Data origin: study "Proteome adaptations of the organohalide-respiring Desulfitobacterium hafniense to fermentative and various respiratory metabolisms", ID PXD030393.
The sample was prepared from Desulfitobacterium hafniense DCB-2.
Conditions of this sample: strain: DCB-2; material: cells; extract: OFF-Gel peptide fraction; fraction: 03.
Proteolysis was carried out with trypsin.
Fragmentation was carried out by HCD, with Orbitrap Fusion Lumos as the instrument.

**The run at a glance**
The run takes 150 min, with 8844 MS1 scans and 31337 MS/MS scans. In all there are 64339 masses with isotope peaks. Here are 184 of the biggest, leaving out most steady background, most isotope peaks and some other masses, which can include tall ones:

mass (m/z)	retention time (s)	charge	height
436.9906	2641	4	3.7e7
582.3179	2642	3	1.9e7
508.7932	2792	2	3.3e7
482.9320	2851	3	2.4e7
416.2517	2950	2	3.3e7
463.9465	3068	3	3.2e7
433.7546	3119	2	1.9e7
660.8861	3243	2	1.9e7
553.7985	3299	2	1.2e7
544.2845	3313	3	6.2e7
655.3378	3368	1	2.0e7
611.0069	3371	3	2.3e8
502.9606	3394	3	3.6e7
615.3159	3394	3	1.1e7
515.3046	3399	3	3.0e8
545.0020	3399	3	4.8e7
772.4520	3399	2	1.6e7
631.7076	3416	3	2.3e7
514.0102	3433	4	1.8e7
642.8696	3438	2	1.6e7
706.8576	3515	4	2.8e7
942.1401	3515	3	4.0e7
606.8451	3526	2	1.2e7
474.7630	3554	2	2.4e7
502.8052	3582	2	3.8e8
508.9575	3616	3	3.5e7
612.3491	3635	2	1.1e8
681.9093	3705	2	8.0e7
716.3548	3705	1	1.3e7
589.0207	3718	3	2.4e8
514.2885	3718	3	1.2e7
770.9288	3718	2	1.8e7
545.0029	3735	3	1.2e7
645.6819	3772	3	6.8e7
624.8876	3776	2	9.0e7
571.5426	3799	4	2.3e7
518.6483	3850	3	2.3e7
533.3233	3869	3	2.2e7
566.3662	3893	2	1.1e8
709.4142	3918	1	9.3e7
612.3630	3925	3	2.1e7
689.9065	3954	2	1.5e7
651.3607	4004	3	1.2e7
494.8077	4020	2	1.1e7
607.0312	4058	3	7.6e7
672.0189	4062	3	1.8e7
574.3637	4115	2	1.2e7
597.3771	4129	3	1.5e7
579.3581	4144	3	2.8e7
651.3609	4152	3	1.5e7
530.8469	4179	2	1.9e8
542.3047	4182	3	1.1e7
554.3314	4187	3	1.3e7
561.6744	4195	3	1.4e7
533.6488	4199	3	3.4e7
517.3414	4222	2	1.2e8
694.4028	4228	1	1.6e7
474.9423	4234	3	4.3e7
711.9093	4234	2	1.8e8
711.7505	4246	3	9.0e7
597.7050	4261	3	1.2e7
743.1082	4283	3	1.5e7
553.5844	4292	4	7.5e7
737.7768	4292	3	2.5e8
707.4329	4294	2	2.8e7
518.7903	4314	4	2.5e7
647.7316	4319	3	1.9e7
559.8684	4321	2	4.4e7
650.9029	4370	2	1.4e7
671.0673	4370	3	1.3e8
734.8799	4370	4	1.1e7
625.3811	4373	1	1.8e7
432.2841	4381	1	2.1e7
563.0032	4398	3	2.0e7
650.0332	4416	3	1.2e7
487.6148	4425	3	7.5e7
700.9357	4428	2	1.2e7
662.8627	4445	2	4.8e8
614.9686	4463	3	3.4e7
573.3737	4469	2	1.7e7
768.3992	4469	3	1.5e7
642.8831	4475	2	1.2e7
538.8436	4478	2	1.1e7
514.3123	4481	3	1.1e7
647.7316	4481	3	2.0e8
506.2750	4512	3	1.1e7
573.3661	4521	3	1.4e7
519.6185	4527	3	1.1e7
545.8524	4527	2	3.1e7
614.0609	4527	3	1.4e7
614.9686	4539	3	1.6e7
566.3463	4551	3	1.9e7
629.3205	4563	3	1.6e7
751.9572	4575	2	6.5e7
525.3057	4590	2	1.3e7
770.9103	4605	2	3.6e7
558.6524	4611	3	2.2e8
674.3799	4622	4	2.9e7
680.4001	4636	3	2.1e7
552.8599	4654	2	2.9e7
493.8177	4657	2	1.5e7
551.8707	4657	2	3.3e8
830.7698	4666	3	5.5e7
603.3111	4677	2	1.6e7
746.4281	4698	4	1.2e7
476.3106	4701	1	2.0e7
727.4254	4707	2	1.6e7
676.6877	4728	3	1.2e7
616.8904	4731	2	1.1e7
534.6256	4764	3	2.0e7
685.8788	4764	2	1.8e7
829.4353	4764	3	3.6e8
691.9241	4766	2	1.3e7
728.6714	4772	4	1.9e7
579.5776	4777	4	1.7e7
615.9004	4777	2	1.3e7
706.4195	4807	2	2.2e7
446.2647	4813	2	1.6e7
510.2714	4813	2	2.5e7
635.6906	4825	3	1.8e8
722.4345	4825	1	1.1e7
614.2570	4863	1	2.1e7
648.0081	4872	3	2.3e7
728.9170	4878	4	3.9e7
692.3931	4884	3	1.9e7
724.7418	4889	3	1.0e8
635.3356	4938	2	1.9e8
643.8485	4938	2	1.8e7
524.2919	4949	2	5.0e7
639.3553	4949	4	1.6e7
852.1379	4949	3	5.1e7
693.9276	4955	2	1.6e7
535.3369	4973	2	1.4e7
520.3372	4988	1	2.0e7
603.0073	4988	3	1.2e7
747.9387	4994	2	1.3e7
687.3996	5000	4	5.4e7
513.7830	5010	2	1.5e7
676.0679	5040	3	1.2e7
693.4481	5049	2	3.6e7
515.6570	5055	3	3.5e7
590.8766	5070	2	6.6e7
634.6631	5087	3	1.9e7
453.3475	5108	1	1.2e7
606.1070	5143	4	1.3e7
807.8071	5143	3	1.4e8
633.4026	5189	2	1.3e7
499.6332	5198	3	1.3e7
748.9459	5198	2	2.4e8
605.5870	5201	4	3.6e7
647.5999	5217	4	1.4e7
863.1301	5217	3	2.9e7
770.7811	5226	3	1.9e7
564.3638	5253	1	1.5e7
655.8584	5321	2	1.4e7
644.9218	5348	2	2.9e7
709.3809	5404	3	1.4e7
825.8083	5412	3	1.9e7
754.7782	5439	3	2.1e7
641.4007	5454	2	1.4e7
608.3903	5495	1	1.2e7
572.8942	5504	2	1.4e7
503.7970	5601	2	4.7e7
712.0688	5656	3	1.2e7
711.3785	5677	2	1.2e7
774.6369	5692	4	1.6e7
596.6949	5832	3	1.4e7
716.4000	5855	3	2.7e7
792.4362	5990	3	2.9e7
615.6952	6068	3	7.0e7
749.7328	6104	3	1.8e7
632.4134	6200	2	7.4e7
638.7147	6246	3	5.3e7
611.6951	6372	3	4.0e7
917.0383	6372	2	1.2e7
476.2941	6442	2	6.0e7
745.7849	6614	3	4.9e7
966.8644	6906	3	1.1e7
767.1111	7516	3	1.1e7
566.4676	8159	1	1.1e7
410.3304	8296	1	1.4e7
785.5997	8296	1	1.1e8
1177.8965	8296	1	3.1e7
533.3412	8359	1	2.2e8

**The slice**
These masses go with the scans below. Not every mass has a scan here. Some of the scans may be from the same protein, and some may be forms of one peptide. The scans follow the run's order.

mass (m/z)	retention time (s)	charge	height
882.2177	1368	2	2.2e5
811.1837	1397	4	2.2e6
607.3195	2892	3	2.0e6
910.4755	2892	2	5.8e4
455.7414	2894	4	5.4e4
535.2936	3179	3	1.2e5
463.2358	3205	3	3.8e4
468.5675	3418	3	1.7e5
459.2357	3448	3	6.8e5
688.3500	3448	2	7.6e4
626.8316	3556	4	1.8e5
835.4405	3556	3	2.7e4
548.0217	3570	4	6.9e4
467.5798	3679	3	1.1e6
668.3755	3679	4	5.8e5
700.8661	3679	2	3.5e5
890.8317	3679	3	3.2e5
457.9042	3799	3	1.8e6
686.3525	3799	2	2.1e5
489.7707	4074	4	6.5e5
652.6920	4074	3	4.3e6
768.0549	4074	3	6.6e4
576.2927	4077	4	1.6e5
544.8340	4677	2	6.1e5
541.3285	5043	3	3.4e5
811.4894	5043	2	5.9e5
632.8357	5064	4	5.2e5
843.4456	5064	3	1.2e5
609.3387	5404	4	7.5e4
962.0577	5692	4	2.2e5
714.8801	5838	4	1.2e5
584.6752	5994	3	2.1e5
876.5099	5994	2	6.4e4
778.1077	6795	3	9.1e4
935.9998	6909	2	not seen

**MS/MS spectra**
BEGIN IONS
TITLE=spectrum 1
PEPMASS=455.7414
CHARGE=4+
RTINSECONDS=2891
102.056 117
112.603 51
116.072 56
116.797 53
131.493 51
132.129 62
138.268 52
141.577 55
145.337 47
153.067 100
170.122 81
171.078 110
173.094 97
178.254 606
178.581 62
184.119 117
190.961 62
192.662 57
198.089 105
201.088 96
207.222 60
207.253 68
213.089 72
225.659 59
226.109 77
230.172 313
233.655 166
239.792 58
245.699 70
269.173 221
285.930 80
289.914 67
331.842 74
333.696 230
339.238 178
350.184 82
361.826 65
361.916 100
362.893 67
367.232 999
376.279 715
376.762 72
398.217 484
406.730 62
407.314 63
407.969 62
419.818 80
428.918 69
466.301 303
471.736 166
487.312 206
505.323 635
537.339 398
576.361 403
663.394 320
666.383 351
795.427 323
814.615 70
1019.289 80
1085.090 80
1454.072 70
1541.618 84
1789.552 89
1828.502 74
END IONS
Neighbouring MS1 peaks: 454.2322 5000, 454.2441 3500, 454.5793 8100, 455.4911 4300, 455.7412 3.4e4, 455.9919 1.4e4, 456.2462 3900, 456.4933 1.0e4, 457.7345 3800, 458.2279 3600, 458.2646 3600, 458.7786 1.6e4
Proposed peptide: [TMT6plex]-HVAEEM[Oxidation]NTSAEK[TMT6plex]
Assignment confidence: 0.99
Assignments:
376.279 → y1
505.323 → y2
576.361 → y3
663.394 → y4
367.232 → b1
184.119 → b1++
466.301 → b2
233.655 → b2++
537.339 → b3
269.173 → b3++
666.383 → b4
333.696 → b4++
795.427 → b5
398.217 → b5++
471.736 → b6++
487.312 → y2-H2O
339.238 → a1
173.094 → internal AE-CO
201.088 → internal AE
102.056 → imm(E)
230.172 → intact tag

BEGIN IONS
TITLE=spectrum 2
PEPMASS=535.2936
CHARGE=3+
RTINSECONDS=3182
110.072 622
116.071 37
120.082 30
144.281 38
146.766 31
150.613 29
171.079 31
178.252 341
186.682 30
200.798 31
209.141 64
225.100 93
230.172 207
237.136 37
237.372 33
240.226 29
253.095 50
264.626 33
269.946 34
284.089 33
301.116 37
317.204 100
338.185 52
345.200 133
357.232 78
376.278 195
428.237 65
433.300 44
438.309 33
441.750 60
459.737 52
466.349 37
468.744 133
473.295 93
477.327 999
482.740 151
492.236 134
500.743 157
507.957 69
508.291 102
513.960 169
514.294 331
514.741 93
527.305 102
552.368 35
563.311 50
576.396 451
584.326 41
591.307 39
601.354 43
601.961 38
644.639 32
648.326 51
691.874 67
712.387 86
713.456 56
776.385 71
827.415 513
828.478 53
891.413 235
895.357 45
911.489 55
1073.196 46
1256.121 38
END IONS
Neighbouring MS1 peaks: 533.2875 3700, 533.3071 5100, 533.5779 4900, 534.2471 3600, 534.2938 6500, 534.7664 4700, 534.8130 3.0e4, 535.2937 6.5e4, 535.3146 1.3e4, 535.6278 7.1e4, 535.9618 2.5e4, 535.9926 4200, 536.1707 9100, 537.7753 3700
Proposed peptide: [TMT6plex]-DM[Oxidation]VGQDHVTK[TMT6plex]
Assignment confidence: 0.99
Assignments:
376.278 → y1
477.327 → y2
576.396 → y3
713.456 → y4
357.232 → y4++
828.478 → y5
345.200 → b1
492.236 → b2
591.307 → b3
648.326 → b4
776.385 → b5
891.413 → b6
514.741 → b7++
428.237 → b2-CH4SO
527.305 → b3-CH4SO
584.326 → b4-CH4SO
712.387 → b5-CH4SO
827.415 → b6-CH4SO
317.204 → a1
563.311 → a3
513.960 → p-CH4SO+++
209.141 → internal HV-CO
225.100 → internal DH-CO
237.136 → internal HV
253.095 → internal DH
301.116 → internal GQD
338.185 → internal HVT
110.072 → imm(H)
230.172 → intact tag

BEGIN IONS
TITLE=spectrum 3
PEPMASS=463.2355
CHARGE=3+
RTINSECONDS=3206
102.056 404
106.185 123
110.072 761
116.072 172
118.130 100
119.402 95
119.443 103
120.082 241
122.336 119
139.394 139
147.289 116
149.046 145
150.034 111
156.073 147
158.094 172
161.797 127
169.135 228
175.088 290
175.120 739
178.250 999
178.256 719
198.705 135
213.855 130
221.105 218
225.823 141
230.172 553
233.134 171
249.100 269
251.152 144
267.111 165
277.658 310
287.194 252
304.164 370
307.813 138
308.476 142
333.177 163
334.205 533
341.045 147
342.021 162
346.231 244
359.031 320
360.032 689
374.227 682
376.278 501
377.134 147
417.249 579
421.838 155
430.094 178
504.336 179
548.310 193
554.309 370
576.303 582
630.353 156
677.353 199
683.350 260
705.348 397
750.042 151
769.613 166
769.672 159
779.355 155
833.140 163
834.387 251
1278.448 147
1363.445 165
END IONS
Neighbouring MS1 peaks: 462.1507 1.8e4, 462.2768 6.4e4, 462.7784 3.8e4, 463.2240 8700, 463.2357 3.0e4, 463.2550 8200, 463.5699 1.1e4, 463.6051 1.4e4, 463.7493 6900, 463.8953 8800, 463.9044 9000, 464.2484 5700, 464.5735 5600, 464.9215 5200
Proposed peptide: [TMT6plex]-GSW[Oxidation]EEHLER
Assignment confidence: 0.90
Assignments:
175.120 → y1
304.164 → y2
417.249 → y3
554.309 → y4
277.658 → y4++
683.350 → y5
287.194 → b1
374.227 → b2
576.303 → b3
705.348 → b4
834.387 → b5
158.094 → y1-NH3
333.177 → y5-H2O++
346.231 → a2
548.310 → a3
677.353 → a4
102.056 → imm(E)
110.072 → imm(H)
230.172 → intact tag

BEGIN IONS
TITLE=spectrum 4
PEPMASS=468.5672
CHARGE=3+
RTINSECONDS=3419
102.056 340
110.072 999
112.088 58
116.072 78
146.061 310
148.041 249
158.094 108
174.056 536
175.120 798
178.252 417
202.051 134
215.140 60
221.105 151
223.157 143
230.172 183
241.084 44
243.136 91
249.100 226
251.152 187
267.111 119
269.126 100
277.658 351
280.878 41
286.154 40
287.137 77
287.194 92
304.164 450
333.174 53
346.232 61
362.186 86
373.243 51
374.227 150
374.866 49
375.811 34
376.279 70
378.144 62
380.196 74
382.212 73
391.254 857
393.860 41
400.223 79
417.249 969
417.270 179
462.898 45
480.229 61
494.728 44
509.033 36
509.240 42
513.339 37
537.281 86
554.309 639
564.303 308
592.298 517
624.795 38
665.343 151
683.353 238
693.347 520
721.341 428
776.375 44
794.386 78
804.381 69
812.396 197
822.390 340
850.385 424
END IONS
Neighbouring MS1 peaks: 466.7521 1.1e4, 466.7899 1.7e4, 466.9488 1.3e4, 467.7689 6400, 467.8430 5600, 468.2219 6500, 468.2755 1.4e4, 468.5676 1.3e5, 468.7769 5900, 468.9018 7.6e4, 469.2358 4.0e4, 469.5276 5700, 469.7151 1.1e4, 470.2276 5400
Compared with scan 3, this peptide measures about 16.00 Da heavier. Recurring here: that scan's b1, b2, y1, y2, y3, y4, y4++ and y5. Shifted by that mass: scan 3's b3 to 592.298, b4 to 721.341, b5 to 850.385.
Proposed peptide: [TMT6plex]-GSW[Dioxidation]EEHLER
Assignment confidence: 0.90
Assignments:
175.120 → y1
304.164 → y2
417.249 → y3
554.309 → y4
277.658 → y4++
683.353 → y5
812.396 → y6
287.194 → b1
374.227 → b2
592.298 → b3
721.341 → b4
850.385 → b5
158.094 → y1-NH3
286.154 → y2-H2O
287.137 → y2-NH3
400.223 → y3-NH3
537.281 → y4-NH3
665.343 → y5-H2O
333.174 → y5-H2O++
794.386 → y6-H2O
346.232 → a2
564.303 → a3
693.347 → a4
822.390 → a5
215.140 → internal LE-CO
223.157 → internal HL-CO
243.136 → internal LE
249.100 → internal EH-H2O
251.152 → internal HL
267.111 → internal EH
362.186 → internal EHL-H2O
380.196 → internal EHL
509.240 → internal EEHL
102.056 → imm(E)
110.072 → imm(H)
112.088 → imm(R-NH3)
230.172 → intact tag

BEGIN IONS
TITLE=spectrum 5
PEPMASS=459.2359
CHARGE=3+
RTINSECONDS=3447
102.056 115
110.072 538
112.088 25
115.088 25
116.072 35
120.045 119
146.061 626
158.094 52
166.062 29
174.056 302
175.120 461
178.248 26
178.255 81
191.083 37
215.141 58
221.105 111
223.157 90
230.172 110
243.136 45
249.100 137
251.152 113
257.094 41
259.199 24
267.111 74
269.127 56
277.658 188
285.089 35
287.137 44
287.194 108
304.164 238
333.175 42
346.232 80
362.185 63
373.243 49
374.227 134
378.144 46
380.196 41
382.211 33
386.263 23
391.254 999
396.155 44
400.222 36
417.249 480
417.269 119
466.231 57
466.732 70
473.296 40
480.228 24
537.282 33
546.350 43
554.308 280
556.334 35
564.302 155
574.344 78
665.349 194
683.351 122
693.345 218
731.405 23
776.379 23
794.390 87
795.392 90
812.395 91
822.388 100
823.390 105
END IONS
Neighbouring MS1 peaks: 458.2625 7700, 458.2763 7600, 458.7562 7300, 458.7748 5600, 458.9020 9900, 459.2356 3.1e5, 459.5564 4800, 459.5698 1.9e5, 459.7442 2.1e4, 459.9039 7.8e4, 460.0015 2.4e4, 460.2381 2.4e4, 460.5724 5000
Relative to scan 3, the neutral mass is about 12.00 Da lighter. Recurring here: scan 3's b1, b2, y1, y2, y3, y4, y4++ and y5. Shifted by that mass: scan 3's b3 to 564.302, b4 to 693.345, b5 to 822.388.
Proposed peptide: [TMT6plex]-GSW[Trp->Kynurenin]EEHLER
Assignment confidence: 0.90
Assignments:
175.120 → y1
304.164 → y2
417.249 → y3
554.308 → y4
277.658 → y4++
683.351 → y5
812.395 → y6
287.194 → b1
374.227 → b2
564.302 → b3
693.345 → b4
822.388 → b5
480.228 → b6++
158.094 → y1-NH3
287.137 → y2-NH3
400.222 → y3-NH3
537.282 → y4-NH3
333.175 → y5-H2O++
794.390 → y6-H2O
259.199 → a1
346.232 → a2
665.349 → a4
215.141 → internal LE-CO
223.157 → internal HL-CO
243.136 → internal LE
249.100 → internal EH-H2O
251.152 → internal HL
267.111 → internal EH
362.185 → internal EHL-H2O
378.144 → internal EEH-H2O
380.196 → internal EHL
396.155 → internal EEH
102.056 → imm(E)
110.072 → imm(H)
112.088 → imm(R-NH3)
230.172 → intact tag
795.392 → y6-H2O isotope
823.390 → b5 isotope

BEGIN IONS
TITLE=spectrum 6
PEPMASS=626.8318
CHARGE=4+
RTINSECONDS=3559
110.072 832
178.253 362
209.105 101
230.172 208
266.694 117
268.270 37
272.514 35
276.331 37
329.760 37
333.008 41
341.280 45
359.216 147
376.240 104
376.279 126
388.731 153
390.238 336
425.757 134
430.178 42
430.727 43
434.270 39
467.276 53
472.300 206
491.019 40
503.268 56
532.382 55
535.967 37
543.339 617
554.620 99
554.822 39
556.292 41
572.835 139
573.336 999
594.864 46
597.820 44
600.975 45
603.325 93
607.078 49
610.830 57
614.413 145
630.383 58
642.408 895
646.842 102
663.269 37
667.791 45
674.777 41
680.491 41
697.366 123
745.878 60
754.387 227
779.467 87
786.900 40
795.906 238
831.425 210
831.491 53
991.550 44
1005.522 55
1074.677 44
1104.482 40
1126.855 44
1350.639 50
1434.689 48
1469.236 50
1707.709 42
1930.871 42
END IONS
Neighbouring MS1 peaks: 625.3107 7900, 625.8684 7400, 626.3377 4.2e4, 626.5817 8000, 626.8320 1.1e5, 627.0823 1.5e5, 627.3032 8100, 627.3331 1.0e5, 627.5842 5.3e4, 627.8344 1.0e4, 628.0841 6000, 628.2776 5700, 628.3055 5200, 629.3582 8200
Proposed peptide: [TMT6plex]-ELAVHAM[Oxidation]NTSTVNDEDRK[TMT6plex]
Assignment confidence: 0.99
Assignments:
376.279 → y1
532.382 → y2
266.694 → y2++
388.731 → y4++
1005.522 → y6
503.268 → y6++
603.325 → y8++
646.842 → y9++
697.366 → y10++
754.387 → y11++
359.216 → b1
472.300 → b2
543.339 → b3
642.408 → b4
779.467 → b5
390.238 → b5++
425.757 → b6++
556.292 → b8++
630.383 → y3-NH3
745.878 → y11-NH3++
597.820 → b9-H2O++
614.413 → a4
610.830 → p-CH4SO++++
209.105 → internal HA
110.072 → imm(H)
230.172 → intact tag

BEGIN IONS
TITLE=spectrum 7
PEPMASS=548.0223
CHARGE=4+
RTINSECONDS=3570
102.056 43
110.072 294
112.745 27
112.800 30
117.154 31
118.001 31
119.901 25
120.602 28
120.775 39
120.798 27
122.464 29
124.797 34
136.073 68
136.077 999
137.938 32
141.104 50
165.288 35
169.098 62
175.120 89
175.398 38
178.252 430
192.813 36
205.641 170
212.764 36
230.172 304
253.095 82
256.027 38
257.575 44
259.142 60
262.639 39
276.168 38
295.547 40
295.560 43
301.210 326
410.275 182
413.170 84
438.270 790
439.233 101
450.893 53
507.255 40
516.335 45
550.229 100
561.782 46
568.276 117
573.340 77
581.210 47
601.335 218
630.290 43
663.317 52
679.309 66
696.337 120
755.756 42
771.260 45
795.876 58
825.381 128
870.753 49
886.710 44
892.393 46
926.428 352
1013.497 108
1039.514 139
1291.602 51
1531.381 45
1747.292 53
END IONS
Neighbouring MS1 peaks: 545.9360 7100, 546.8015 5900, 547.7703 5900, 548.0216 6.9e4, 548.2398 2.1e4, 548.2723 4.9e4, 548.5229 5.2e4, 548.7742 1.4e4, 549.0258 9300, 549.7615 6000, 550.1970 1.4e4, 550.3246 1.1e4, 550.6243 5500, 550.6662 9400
Proposed peptide: [TMT6plex]-AHYPAEDHLTEQEYTR
Assignment confidence: 0.99
Assignments:
175.120 → y1
276.168 → y2
439.233 → y3
568.276 → y4
696.337 → y5
825.381 → y6
926.428 → y7
1039.514 → y8
1291.602 → y10
630.290 → y15+++
301.210 → b1
438.270 → b2
601.335 → b3
1013.497 → b7
507.255 → b7++
259.142 → y2-NH3
679.309 → y5-NH3
410.275 → a2
573.340 → a3
141.104 → internal PA-CO
169.098 → internal PA
253.095 → internal DH
413.170 → internal PAED
550.229 → internal PAEDH
663.317 → internal PAEDHL
102.056 → imm(E)
110.072 → imm(H)
136.077 → imm(Y)
230.172 → intact tag

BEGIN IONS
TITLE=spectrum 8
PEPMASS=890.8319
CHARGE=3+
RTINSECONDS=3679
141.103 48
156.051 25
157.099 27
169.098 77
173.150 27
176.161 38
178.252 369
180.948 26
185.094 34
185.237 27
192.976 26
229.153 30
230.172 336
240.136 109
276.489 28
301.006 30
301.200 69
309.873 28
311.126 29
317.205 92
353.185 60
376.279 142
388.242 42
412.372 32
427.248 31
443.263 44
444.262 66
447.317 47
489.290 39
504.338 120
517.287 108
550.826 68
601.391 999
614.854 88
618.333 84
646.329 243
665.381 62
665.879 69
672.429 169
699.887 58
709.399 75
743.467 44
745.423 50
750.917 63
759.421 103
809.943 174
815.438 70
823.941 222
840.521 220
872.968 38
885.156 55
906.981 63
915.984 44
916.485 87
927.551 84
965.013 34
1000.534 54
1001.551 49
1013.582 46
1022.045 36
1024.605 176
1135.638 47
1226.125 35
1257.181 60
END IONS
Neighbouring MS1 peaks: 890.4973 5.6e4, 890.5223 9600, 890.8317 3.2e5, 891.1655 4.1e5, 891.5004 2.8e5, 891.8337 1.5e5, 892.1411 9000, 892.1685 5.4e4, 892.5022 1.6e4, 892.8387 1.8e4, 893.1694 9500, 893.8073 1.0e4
Proposed peptide: [TMT6plex]-SAEEPK[TMT6plex]QTSTEPSPAAPGAK[TMT6plex]
Assignment confidence: 0.99
Assignments:
376.279 → y1
447.317 → y2
504.338 → y3
601.391 → y4
301.200 → y4++
672.429 → y5
743.467 → y6
840.521 → y7
927.551 → y8
1024.605 → y9
317.205 → b1
388.242 → b2
517.287 → b3
646.329 → b4
550.826 → b6++
614.854 → b7++
665.381 → b8++
759.421 → b10++
823.941 → b11++
915.984 → b13++
1135.638 → y10-H2O
699.887 → b9-H2O++
906.981 → b13-H2O++
489.290 → a3
618.333 → a4
885.156 → p-NH3+++
141.103 → internal PA-CO
157.099 → internal PS-CO
169.098 → internal PA
185.094 → internal PS
240.136 → internal PAA
353.185 → internal PSPA
230.172 → intact tag
665.879 → b8++ isotope
916.485 → b13++ isotope

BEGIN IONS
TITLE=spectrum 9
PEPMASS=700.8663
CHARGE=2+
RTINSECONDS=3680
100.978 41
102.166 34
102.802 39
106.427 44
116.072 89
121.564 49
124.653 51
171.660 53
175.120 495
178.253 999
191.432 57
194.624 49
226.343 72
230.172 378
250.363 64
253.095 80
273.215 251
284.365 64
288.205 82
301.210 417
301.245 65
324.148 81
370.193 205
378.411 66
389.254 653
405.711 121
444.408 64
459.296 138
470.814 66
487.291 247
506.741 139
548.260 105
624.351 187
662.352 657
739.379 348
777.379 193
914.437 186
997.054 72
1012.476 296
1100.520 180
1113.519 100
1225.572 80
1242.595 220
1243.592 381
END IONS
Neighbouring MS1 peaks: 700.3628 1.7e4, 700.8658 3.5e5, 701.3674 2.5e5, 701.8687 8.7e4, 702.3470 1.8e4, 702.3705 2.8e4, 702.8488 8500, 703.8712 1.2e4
Proposed peptide: [TMT6plex]-AWHDASDTIR
Assignment confidence: 0.99
Assignments:
175.120 → y1
288.205 → y2
389.254 → y3
662.352 → y6
777.379 → y7
914.437 → y8
1100.520 → y9
301.210 → b1
487.291 → b2
624.351 → b3
739.379 → b4
405.711 → b5++
1012.476 → b7
506.741 → b7++
1113.519 → b8
548.260 → b8-H2O++
273.215 → a1
459.296 → a2
253.095 → internal HD
324.148 → internal WH
230.172 → intact tag

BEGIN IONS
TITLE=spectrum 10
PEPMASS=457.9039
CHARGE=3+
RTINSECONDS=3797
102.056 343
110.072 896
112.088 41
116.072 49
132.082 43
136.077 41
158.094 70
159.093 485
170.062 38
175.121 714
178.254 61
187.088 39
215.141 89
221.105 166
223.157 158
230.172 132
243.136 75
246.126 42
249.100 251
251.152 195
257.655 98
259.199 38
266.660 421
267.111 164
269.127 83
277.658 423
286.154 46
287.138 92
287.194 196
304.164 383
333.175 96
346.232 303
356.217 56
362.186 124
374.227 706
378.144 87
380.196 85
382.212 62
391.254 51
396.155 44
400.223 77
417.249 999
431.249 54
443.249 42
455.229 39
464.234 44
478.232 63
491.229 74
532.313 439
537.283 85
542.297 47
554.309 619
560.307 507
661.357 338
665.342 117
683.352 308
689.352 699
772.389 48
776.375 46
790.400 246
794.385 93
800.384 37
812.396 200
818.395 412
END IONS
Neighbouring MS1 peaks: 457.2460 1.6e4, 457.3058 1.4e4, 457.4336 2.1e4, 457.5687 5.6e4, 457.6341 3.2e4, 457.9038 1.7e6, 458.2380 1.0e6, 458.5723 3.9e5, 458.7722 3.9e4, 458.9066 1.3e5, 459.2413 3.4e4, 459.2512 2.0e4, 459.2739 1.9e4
Against scan 5, the neutral mass is about 4.00 Da lighter. The peaks in common include scan 5's b2, y1, y2, y3, y4, y4++, y5 and y6. Shifted by that mass, divided by the ion's charge: scan 5's b3 to 560.307, b4 to 689.352, b5 to 818.395, b6++ to 478.232.
Proposed peptide: [TMT6plex]-GSWEEHLER
Assignment confidence: 0.99
Assignments:
175.121 → y1
304.164 → y2
417.249 → y3
554.309 → y4
277.658 → y4++
683.352 → y5
812.396 → y6
287.194 → b1
374.227 → b2
560.307 → b3
689.352 → b4
818.395 → b5
478.232 → b6++
158.094 → y1-NH3
286.154 → y2-H2O
287.138 → y2-NH3
400.223 → y3-NH3
537.283 → y4-NH3
665.342 → y5-H2O
333.175 → y5-H2O++
794.385 → y6-H2O
491.229 → y7-NH3++
356.217 → b2-H2O
542.297 → b3-H2O
800.384 → b5-H2O
259.199 → a1
346.232 → a2
532.313 → a3
661.357 → a4
790.400 → a5
215.141 → internal LE-CO
223.157 → internal HL-CO
243.136 → internal LE
249.100 → internal EH-H2O
251.152 → internal HL
267.111 → internal EH
362.186 → internal EHL-H2O
378.144 → internal EEH-H2O
380.196 → internal EHL
396.155 → internal EEH
102.056 → imm(E)
110.072 → imm(H)
112.088 → imm(R-NH3)
159.093 → imm(W)
230.172 → intact tag

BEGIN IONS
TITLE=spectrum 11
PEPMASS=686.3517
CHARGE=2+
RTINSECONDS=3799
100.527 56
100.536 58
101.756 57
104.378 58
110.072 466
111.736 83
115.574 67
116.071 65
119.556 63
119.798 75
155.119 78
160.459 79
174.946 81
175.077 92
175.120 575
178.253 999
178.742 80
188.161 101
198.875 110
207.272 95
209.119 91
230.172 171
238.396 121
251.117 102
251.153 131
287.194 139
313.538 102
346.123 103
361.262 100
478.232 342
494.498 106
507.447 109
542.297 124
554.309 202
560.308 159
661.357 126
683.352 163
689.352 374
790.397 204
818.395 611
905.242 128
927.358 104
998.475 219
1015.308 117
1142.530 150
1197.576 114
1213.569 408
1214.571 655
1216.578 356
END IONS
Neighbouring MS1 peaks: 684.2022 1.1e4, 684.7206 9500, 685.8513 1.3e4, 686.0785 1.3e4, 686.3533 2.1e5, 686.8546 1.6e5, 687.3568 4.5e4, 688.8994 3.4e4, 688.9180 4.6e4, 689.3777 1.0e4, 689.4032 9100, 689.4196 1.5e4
The same neutral mass as scan 10, at another charge and at about the same time. The peaks in common include scan 10's b1, b3, b4, b5, b6++, y1, y4 and y5.
Proposed peptide: [TMT6plex]-GSWEEHLER
Assignment confidence: 0.99
Assignments:
175.120 → y1
554.309 → y4
683.352 → y5
998.475 → y7
287.194 → b1
560.308 → b3
689.352 → b4
818.395 → b5
478.232 → b6++
1197.576 → b8
542.297 → b3-H2O
661.357 → a4
790.397 → a5
110.072 → imm(H)
230.172 → intact tag

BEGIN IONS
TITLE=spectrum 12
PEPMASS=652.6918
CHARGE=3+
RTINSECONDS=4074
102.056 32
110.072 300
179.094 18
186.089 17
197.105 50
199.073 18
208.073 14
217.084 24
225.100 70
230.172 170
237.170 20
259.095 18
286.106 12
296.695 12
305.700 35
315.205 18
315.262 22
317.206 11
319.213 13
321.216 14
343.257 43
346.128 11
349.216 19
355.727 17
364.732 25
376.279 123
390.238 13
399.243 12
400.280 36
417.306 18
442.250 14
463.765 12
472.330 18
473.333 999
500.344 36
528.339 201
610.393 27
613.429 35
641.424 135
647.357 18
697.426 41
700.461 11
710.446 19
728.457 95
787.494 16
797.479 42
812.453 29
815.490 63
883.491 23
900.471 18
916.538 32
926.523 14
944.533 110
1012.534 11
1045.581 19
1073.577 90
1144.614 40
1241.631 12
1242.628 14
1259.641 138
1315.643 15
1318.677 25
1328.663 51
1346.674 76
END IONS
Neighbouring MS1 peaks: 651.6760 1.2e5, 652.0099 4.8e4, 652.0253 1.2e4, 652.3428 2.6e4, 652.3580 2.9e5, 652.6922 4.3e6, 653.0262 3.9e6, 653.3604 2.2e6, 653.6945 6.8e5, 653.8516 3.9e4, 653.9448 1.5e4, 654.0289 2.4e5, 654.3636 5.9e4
Proposed peptide: [TMT6plex]-LGQISSEEADSHPK[TMT6plex]
Assignment confidence: 0.99
Assignments:
376.279 → y1
473.333 → y2
237.170 → y2++
610.393 → y3
305.700 → y3++
697.426 → y4
349.216 → y4++
812.453 → y5
883.491 → y6
442.250 → y6++
1012.534 → y7
1315.643 → y10
343.257 → b1
400.280 → b2
528.339 → b3
641.424 → b4
728.457 → b5
815.490 → b6
944.533 → b7
1073.577 → b8
1144.614 → b9
1259.641 → b10
1346.674 → b11
710.446 → b5-H2O
797.479 → b6-H2O
926.523 → b7-H2O
1241.631 → b10-H2O
1328.663 → b11-H2O
315.262 → a1
500.344 → a3
613.429 → a4
700.461 → a5
787.494 → a6
916.538 → a7
1045.581 → a8
1318.677 → a11
186.089 → internal GQ
197.105 → internal SH-CO
199.073 → internal SE-H2O
217.084 → internal SE
225.100 → internal SH
259.095 → internal EE
346.128 → internal SEE
102.056 → imm(E)
110.072 → imm(H)
230.172 → intact tag
1242.628 → b10-H2O isotope

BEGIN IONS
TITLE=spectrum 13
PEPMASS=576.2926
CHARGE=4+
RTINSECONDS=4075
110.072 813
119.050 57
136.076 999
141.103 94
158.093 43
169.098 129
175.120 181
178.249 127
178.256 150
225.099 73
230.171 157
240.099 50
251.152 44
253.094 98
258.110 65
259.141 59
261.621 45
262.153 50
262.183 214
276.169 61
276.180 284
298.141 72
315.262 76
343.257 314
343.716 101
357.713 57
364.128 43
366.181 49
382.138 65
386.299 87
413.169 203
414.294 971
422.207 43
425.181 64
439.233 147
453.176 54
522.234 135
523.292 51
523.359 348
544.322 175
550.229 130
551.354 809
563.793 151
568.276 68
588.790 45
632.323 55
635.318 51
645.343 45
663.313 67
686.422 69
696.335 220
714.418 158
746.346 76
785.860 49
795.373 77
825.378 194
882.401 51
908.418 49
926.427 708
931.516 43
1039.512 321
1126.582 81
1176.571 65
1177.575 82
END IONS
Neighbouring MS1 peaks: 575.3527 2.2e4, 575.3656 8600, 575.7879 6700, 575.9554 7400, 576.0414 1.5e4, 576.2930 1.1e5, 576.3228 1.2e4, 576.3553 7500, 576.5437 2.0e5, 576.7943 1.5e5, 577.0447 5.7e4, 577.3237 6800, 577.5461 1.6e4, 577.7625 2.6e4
Against scan 7, the neutral mass is about 113.08 Da heavier. Shared peaks include scan 7's y1, y2, y3, y4, y5, y6, y7 and y8. Moved by the same mass, divided by the ion's charge: that scan's b1 to 414.294 (b2 here), b2 to 551.354 (b3 here), b3 to 714.418 (b4 here), b7 to 1126.582 (b8 here), b7++ to 563.793 (b8++ here).
Proposed peptide: [TMT6plex]-LAHYPAEDHLTEQEYTR
Assignment confidence: 0.99
Assignments:
175.120 → y1
276.169 → y2
439.233 → y3
568.276 → y4
696.335 → y5
825.378 → y6
926.427 → y7
1039.512 → y8
1176.571 → y9
588.790 → y9++
746.346 → y12++
343.257 → b1
414.294 → b2
551.354 → b3
276.180 → b3++
714.418 → b4
357.713 → b4++
1126.582 → b8
563.793 → b8++
632.323 → b9++
158.093 → y1-NH3
259.141 → y2-NH3
422.207 → y3-NH3
908.418 → y7-H2O
785.860 → y13-H2O++
315.262 → a1
386.299 → a2
523.359 → a3
686.422 → a4
141.103 → internal PA-CO
169.098 → internal PA
225.099 → internal DH-CO
240.099 → internal EQ-H2O
251.152 → internal HL
253.094 → internal DH
258.110 → internal EQ
298.141 → internal PAE
364.128 → internal EDH-H2O
366.181 → internal DHL
382.138 → internal EDH
413.169 → internal PAED
453.176 → internal AEDH
550.229 → internal PAEDH
663.313 → internal PAEDHL
110.072 → imm(H)
136.076 → imm(Y)
230.171 → intact tag
1177.575 → y9 isotope

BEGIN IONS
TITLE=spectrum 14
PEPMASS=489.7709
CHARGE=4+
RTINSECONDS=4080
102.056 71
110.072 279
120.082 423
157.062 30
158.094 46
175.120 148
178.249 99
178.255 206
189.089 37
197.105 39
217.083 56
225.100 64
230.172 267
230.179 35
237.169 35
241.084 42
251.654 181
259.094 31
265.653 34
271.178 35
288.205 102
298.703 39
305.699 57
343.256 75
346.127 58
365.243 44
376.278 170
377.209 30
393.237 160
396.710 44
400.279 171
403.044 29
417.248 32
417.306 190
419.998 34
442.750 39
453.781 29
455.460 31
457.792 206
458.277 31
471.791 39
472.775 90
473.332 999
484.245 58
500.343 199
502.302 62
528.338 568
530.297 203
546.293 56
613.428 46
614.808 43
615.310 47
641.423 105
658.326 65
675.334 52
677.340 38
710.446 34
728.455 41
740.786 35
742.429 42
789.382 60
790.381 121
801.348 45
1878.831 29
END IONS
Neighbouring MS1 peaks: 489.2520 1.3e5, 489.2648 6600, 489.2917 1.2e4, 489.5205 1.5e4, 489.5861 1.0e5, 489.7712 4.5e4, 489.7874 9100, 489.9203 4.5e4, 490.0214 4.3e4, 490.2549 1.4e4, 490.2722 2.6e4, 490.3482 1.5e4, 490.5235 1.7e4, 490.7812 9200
The same neutral mass as scan 12, in a different charge state and at about the same time. The peaks in common include scan 12's b2, b3, b4, b5, y1, y2, y2++ and y3++.
Proposed peptide: [TMT6plex]-LGQISSEEADSHPK[TMT6plex]
Assignment confidence: 0.99
Assignments:
376.278 → y1
473.332 → y2
237.169 → y2++
305.699 → y3++
614.808 → y9++
658.326 → y10++
343.256 → b1
400.279 → b2
528.338 → b3
641.423 → b4
728.455 → b5
710.446 → b5-H2O
500.343 → a3
613.428 → a4
189.089 → internal SE-CO
197.105 → internal SH-CO
217.083 → internal SE
225.100 → internal SH
241.084 → internal EE-H2O
259.094 → internal EE
346.127 → internal SEE
102.056 → imm(E)
110.072 → imm(H)
230.172 → intact tag
615.310 → y9++ isotope
Apparently also in the isolation window: [TMT6plex]-YHFNEEELR, 3+, precursor 489.25. Ions: y1 175.120, y2 288.205, y3 417.248, b2 530.297, y4 546.293, y5 675.334, y6 789.382

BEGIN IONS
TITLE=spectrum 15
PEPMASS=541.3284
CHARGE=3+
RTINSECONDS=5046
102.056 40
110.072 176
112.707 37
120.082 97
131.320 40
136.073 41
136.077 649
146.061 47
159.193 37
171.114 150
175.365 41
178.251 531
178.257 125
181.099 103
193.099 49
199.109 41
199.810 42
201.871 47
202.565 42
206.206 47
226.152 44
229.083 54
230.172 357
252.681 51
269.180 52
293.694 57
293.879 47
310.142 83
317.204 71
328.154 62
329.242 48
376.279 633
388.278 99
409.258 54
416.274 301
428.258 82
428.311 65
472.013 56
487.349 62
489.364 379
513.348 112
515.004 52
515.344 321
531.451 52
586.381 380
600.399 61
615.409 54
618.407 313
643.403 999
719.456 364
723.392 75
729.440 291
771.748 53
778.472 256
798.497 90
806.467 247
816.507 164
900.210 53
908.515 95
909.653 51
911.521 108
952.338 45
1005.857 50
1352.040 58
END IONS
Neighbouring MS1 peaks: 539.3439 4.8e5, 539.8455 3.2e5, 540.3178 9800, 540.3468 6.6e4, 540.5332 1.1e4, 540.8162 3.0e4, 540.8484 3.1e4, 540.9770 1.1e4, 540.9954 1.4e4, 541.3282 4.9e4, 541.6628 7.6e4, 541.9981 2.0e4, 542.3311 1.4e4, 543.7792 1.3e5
Proposed peptide: [TMT6plex]-SVVAGYPTEIK[TMT6plex]
Assignment confidence: 0.99
Assignments:
376.279 → y1
489.364 → y2
618.407 → y3
719.456 → y4
816.507 → y5
317.204 → b1
416.274 → b2
515.344 → b3
586.381 → b4
643.403 → b5
806.467 → b6
600.399 → y3-H2O
798.497 → y5-H2O
388.278 → a2
487.349 → a3
615.409 → a5
778.472 → a6
171.114 → internal VA
181.099 → internal PT-H2O
199.109 → internal PT
310.142 → internal PTE-H2O
328.154 → internal PTE
102.056 → imm(E)
136.077 → imm(Y)
230.172 → intact tag

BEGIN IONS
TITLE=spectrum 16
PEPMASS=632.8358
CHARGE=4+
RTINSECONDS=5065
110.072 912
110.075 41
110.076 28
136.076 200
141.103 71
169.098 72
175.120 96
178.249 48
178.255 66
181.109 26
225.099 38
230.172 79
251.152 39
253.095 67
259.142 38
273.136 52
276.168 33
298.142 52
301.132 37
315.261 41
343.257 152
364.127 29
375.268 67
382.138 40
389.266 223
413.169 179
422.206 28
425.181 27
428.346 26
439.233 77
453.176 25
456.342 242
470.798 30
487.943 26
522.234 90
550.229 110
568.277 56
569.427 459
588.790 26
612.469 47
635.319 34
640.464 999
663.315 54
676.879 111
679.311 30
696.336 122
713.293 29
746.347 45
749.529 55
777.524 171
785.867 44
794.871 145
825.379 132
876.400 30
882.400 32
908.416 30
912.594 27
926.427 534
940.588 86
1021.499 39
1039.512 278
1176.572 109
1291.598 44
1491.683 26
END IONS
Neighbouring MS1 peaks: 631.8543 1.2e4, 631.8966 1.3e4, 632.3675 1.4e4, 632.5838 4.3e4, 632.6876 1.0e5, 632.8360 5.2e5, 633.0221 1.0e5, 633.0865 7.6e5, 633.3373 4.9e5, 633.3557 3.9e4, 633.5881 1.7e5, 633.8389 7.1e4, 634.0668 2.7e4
Against scan 13, this peptide measures about 226.17 Da heavier. Recurring here: that scan's y4, y5, y6, y7, y8, y9, y9++ and y12++. Shifted by that mass, divided by the ion's charge: that scan's b2 to 640.464 (b4 here), b3 to 777.524 (b5 here), b3++ to 389.266 (b5++ here), b4 to 940.588 (b6 here), b4++ to 470.798 (b6++ here).
Proposed peptide: [TMT6plex]-LLLAHYPAEDHLTEQEYTR
Assignment confidence: 0.99
Assignments:
175.120 → y1
276.168 → y2
439.233 → y3
568.277 → y4
696.336 → y5
825.379 → y6
926.427 → y7
1039.512 → y8
1176.572 → y9
588.790 → y9++
1291.598 → y10
1491.683 → y12
746.347 → y12++
794.871 → y13++
876.400 → y14++
343.257 → b1
456.342 → b2
569.427 → b3
640.464 → b4
777.524 → b5
389.266 → b5++
940.588 → b6
470.798 → b6++
676.879 → b10++
259.142 → y2-NH3
422.206 → y3-NH3
679.311 → y5-NH3
908.416 → y7-H2O
1021.499 → y8-H2O
785.867 → y13-H2O++
315.261 → a1
428.346 → a2
612.469 → a4
749.529 → a5
912.594 → a6
141.103 → internal PA-CO
169.098 → internal PA
225.099 → internal DH-CO
251.152 → internal HL
253.095 → internal DH
273.136 → internal HY-CO
298.142 → internal PAE
301.132 → internal HY
364.127 → internal EDH-H2O
382.138 → internal EDH
413.169 → internal PAED
453.176 → internal AEDH
550.229 → internal PAEDH
663.315 → internal PAEDHL
110.072 → imm(H)
136.076 → imm(Y)
230.172 → intact tag

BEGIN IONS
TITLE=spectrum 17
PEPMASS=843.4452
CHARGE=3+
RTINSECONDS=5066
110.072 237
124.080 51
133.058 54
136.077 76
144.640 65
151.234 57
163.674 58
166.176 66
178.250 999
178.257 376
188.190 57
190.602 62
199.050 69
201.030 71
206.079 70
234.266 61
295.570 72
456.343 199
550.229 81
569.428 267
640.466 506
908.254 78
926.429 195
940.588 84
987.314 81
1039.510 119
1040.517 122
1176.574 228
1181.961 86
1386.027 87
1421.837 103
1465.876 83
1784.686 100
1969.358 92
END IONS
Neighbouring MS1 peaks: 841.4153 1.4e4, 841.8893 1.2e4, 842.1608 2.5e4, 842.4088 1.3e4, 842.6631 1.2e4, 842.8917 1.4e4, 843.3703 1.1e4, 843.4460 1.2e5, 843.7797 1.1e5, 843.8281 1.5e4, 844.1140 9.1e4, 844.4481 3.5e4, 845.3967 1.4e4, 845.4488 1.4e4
The same neutral mass as scan 16, in a different charge state and at about the same time. The peaks in common include scan 16's b2, b3, b4, b6, y7, y8 and y9.
Proposed peptide: [TMT6plex]-LLLAHYPAEDHLTEQEYTR
Assignment confidence: 0.90
Assignments:
926.429 → y7
1039.510 → y8
1176.574 → y9
456.343 → b2
569.428 → b3
640.466 → b4
940.588 → b6
550.229 → internal PAEDH
110.072 → imm(H)
136.077 → imm(Y)
1040.517 → y8 isotope

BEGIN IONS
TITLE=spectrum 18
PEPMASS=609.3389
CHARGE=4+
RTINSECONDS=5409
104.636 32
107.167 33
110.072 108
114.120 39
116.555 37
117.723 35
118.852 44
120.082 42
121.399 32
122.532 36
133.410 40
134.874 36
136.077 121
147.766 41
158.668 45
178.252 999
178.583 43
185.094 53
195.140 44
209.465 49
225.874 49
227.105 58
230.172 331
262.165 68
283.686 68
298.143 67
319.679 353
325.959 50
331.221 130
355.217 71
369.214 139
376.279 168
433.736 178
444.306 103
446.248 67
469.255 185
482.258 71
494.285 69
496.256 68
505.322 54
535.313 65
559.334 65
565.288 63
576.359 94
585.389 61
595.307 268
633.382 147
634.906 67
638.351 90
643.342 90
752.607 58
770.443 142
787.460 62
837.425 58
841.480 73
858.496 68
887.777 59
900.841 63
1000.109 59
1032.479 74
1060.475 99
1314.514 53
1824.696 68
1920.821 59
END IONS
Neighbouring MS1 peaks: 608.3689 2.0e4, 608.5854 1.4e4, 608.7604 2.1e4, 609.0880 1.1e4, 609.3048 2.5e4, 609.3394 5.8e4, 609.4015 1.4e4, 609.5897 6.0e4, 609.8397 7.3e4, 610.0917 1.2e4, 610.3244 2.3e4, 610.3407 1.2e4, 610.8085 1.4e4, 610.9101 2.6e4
Proposed peptide: [TMT6plex]-VGHDVEAVIPEAFAHGAEK[TMT6plex]
Assignment confidence: 0.99
Assignments:
376.279 → y1
505.322 → y2
576.359 → y3
633.382 → y4
770.443 → y5
841.480 → y6
643.342 → y10++
262.165 → b3++
638.351 → b4
319.679 → b4++
369.214 → b5++
433.736 → b6++
469.255 → b7++
559.334 → y3-NH3
298.143 → internal PEA
110.072 → imm(H)
120.082 → imm(F)
230.172 → intact tag

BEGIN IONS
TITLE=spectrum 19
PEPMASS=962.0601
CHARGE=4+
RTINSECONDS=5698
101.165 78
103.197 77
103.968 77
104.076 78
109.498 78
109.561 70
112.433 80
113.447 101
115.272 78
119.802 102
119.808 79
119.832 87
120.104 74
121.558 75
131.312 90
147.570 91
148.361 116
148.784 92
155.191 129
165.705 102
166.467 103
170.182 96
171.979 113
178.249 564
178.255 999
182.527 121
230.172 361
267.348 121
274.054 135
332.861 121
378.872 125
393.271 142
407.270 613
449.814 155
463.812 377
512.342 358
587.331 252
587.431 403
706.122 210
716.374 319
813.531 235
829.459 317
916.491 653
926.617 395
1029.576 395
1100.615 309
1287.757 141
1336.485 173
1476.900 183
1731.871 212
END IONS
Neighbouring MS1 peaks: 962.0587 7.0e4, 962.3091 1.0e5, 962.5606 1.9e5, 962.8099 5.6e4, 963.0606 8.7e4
Proposed peptide: [TMT6plex]-K[TMT6plex]PELPPLQDK[TMT6plex]PAISQGGETAALSIEQVQGR
Assignment confidence: 0.90
Assignments:
587.331 → y5
716.374 → y6
829.459 → y7
916.491 → y8
1029.576 → y9
1100.615 → y10
587.431 → b1
813.531 → b3
407.270 → b3++
926.617 → b4
463.812 → b4++
512.342 → b5++
1476.900 → b9
230.172 → intact tag

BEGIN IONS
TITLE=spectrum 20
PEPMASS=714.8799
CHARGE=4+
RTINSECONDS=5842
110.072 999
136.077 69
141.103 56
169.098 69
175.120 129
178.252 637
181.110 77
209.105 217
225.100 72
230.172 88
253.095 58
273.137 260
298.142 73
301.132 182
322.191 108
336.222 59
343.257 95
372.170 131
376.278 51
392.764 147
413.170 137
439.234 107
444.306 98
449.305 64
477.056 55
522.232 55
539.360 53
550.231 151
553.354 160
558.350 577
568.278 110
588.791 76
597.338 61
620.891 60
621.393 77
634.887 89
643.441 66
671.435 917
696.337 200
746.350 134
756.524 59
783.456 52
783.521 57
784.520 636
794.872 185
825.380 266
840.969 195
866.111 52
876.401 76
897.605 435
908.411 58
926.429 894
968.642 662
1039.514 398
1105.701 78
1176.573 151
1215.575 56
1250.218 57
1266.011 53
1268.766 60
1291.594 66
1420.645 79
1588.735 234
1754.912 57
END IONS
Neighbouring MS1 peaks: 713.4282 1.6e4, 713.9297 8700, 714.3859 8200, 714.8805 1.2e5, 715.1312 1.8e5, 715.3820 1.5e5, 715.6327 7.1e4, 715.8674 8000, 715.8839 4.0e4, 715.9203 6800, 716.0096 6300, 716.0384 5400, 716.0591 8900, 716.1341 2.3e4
Relative to scan 16, the neutral mass is about 328.18 Da heavier. Shared peaks include scan 16's y7, y8, y9, y9++, y10, y12++, y13++ and y14++. Shifted by that mass, divided by the ion's charge: that scan's b2 to 784.520 (b5 here), b3 to 897.605 (b6 here), b4 to 968.642 (b7 here), b5 to 1105.701 (b8 here), b5++ to 553.354 (b8++ here).
Proposed peptide: [TMT6plex]-LTNLLLAHYPAEDHLTEQEYTR
Assignment confidence: 0.99
Assignments:
175.120 → y1
439.234 → y3
568.278 → y4
696.337 → y5
825.380 → y6
926.429 → y7
1039.514 → y8
1176.573 → y9
588.791 → y9++
1291.594 → y10
1420.645 → y11
746.350 → y12++
1588.735 → y13
794.872 → y13++
876.401 → y14++
343.257 → b1
444.306 → b2
558.350 → b3
671.435 → b4
784.520 → b5
897.605 → b6
968.642 → b7
1105.701 → b8
553.354 → b8++
1268.766 → b9
634.887 → b9++
783.456 → b12++
840.969 → b13++
908.411 → y7-H2O
643.441 → a4
756.524 → a5
141.103 → internal PA-CO
169.098 → internal PA
181.110 → internal AH-CO
209.105 → internal AH
225.100 → internal DH-CO
253.095 → internal DH
273.137 → internal HY-CO
298.142 → internal PAE
301.132 → internal HY
322.191 → internal LAH
372.170 → internal AHY
413.170 → internal PAED
550.231 → internal PAEDH
110.072 → imm(H)
136.077 → imm(Y)
230.172 → intact tag

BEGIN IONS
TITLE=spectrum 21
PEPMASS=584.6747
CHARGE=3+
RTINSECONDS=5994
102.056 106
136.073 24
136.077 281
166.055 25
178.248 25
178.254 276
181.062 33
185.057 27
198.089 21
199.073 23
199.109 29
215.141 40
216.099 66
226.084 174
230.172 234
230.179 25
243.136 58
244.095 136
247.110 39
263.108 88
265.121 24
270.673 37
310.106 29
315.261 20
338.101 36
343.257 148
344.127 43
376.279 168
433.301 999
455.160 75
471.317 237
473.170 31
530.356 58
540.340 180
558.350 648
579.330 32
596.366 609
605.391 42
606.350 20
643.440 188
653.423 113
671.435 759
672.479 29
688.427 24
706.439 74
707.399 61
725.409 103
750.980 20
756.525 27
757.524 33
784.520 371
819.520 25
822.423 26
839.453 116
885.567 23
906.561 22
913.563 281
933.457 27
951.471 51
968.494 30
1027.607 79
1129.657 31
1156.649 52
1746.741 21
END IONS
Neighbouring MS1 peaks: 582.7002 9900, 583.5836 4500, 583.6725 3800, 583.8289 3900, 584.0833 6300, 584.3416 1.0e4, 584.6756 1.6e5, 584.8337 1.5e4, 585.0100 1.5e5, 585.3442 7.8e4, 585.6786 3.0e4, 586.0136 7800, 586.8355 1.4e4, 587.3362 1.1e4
Proposed peptide: [TMT6plex]-LQSLLENEYGK[TMT6plex]
Assignment confidence: 0.99
Assignments:
376.279 → y1
433.301 → y2
596.366 → y3
725.409 → y4
839.453 → y5
968.494 → y6
343.257 → b1
471.317 → b2
558.350 → b3
671.435 → b4
784.520 → b5
913.563 → b6
1027.607 → b7
1156.649 → b8
707.399 → y4-H2O
822.423 → y5-NH3
951.471 → y6-NH3
540.340 → b3-H2O
653.423 → b4-H2O
315.261 → a1
530.356 → a3
643.440 → a4
756.525 → a5
885.567 → a6
198.089 → internal QS-H2O
215.141 → internal LE-CO
216.099 → internal QS
226.084 → internal EN-H2O
243.136 → internal LE
244.095 → internal EN
102.056 → imm(E)
136.077 → imm(Y)
230.172 → intact tag

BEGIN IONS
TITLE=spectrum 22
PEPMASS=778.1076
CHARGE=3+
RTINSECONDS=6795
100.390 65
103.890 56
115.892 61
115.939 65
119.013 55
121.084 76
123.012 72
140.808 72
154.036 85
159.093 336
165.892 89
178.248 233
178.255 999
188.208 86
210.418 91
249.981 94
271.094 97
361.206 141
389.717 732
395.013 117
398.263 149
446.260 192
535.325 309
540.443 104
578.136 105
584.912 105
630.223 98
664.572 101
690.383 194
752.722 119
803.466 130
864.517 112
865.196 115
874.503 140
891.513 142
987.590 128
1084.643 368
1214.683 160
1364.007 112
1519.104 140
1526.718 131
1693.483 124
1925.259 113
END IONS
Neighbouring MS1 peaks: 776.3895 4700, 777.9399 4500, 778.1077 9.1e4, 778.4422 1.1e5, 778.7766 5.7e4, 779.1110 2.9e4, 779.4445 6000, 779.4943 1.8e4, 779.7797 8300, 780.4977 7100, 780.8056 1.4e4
Proposed peptide: [TMT6plex]-PAHWGLVEEPLALSSVLER
Assignment confidence: 0.99
Assignments:
690.383 → y6
803.466 → y7
874.503 → y8
987.590 → y9
1084.643 → y10
398.263 → b2
535.325 → b3
361.206 → b4++
389.717 → b5++
891.513 → b6
446.260 → b6++
159.093 → imm(W)

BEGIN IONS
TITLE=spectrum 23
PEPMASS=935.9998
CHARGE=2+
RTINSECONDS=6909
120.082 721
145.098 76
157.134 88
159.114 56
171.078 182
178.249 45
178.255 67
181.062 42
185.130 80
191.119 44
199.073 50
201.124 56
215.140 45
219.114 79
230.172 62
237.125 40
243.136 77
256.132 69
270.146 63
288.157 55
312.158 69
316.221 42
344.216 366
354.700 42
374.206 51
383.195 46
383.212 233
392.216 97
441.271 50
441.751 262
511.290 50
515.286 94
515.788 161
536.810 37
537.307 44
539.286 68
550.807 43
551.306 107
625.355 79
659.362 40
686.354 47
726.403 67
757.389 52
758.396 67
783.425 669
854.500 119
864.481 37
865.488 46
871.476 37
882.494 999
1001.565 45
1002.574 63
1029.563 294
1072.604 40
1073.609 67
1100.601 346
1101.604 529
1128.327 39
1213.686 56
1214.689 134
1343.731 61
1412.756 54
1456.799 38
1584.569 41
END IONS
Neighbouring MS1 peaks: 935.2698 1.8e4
Proposed peptide: unassigned

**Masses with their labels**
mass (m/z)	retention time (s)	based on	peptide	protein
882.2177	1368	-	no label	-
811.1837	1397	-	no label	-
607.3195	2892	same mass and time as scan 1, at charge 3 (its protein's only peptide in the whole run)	[TMT6plex]-HVAEEM[Oxidation]NTSAEK[TMT6plex]	Methyl-accepting chemotaxis sensory transducer with Cache sensor (B8G266) (rests on one peptide)
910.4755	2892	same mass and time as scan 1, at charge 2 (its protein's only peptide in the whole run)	[TMT6plex]-HVAEEM[Oxidation]NTSAEK[TMT6plex]	Methyl-accepting chemotaxis sensory transducer with Cache sensor (B8G266) (rests on one peptide)
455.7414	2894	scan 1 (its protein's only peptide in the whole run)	[TMT6plex]-HVAEEM[Oxidation]NTSAEK[TMT6plex]	Methyl-accepting chemotaxis sensory transducer with Cache sensor (B8G266) (rests on one peptide)
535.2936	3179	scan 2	[TMT6plex]-DM[Oxidation]VGQDHVTK[TMT6plex]	DNA-directed DNA polymerase (B8FY14)
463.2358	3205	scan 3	[TMT6plex]-GSW[Oxidation]EEHLER	Protein serine/threonine phosphatase (B8FS75)
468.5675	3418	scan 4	[TMT6plex]-GSW[Dioxidation]EEHLER	Protein serine/threonine phosphatase (B8FS75)
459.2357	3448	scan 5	[TMT6plex]-GSW[Trp->Kynurenin]EEHLER	Protein serine/threonine phosphatase (B8FS75)
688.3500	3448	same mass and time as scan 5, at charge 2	[TMT6plex]-GSW[Trp->Kynurenin]EEHLER	Protein serine/threonine phosphatase (B8FS75)
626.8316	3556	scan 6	[TMT6plex]-ELAVHAM[Oxidation]NTSTVNDEDRK[TMT6plex]	Flagellar hook-associated protein 3 (B8FTV9)
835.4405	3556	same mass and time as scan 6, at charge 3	[TMT6plex]-ELAVHAM[Oxidation]NTSTVNDEDRK[TMT6plex]	Flagellar hook-associated protein 3 (B8FTV9)
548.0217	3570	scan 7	[TMT6plex]-AHYPAEDHLTEQEYTR	Adenosylcobinamide kinase (B8G2F4)
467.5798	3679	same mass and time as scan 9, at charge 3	[TMT6plex]-AWHDASDTIR	Alkyl hydroperoxide reductase C (B8FTZ4)
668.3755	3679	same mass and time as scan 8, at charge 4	[TMT6plex]-SAEEPK[TMT6plex]QTSTEPSPAAPGAK[TMT6plex]	Electron transfer flavoprotein alpha/beta-subunit (B8FX80)
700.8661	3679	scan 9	[TMT6plex]-AWHDASDTIR	Alkyl hydroperoxide reductase C (B8FTZ4)
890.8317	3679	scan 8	[TMT6plex]-SAEEPK[TMT6plex]QTSTEPSPAAPGAK[TMT6plex]	Electron transfer flavoprotein alpha/beta-subunit (B8FX80)
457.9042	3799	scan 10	[TMT6plex]-GSWEEHLER	Protein serine/threonine phosphatase (B8FS75)
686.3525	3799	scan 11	[TMT6plex]-GSWEEHLER	Protein serine/threonine phosphatase (B8FS75)
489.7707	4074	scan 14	[TMT6plex]-LGQISSEEADSHPK[TMT6plex]	Protein serine/threonine phosphatase (B8FS75)
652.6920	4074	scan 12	[TMT6plex]-LGQISSEEADSHPK[TMT6plex]	Protein serine/threonine phosphatase (B8FS75)
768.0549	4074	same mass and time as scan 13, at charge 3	[TMT6plex]-LAHYPAEDHLTEQEYTR	Adenosylcobinamide kinase (B8G2F4)
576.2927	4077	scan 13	[TMT6plex]-LAHYPAEDHLTEQEYTR	Adenosylcobinamide kinase (B8G2F4)
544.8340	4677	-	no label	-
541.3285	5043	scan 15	[TMT6plex]-SVVAGYPTEIK[TMT6plex]	Adenosylcobinamide kinase (B8G2F4)
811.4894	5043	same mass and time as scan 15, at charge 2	[TMT6plex]-SVVAGYPTEIK[TMT6plex]	Adenosylcobinamide kinase (B8G2F4)
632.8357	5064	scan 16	[TMT6plex]-LLLAHYPAEDHLTEQEYTR	Adenosylcobinamide kinase (B8G2F4)
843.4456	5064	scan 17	[TMT6plex]-LLLAHYPAEDHLTEQEYTR	Adenosylcobinamide kinase (B8G2F4)
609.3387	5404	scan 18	[TMT6plex]-VGHDVEAVIPEAFAHGAEK[TMT6plex]	Electron transfer flavoprotein alpha/beta-subunit (B8FX80)
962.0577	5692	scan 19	[TMT6plex]-K[TMT6plex]PELPPLQDK[TMT6plex]PAISQGGETAALSIEQVQGR	DNA-directed DNA polymerase (B8FY14)
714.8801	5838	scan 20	[TMT6plex]-LTNLLLAHYPAEDHLTEQEYTR	Adenosylcobinamide kinase (B8G2F4)
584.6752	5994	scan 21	[TMT6plex]-LQSLLENEYGK[TMT6plex]	DNA-directed DNA polymerase (B8FY14)
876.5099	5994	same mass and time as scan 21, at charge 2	[TMT6plex]-LQSLLENEYGK[TMT6plex]	DNA-directed DNA polymerase (B8FY14)
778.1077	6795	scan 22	[TMT6plex]-PAHWGLVEEPLALSSVLER	Adenosylcobinamide kinase (B8G2F4)
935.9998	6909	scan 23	no label	-

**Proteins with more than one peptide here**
- Scans 2, 19 and 21: 3 peptides of DNA-directed DNA polymerase (Dhaf_0050, B8FY14). These scans cover residues 17-26, 412-441 and 511-521 of its 554 residues.
- Scans 3, 4, 5, 10, 11, 12 and 14: 2 peptides of Protein serine/threonine phosphatase (Dhaf_3847, B8FS75). These scans cover residues 143-156 and 209-217 of its 239 residues.
- Scans 7, 13, 15, 16, 17, 20 and 22: 6 peptides of Adenosylcobinamide kinase (Dhaf_3286, B8G2F4). These scans cover residues 55-73, 90-111 and 179-189 of its 204 residues.
- Scans 8 and 18: 2 peptides of Electron transfer flavoprotein alpha/beta-subunit (Dhaf_2775, B8FX80). These scans cover residues 62-81 and 136-154 of its 428 residues.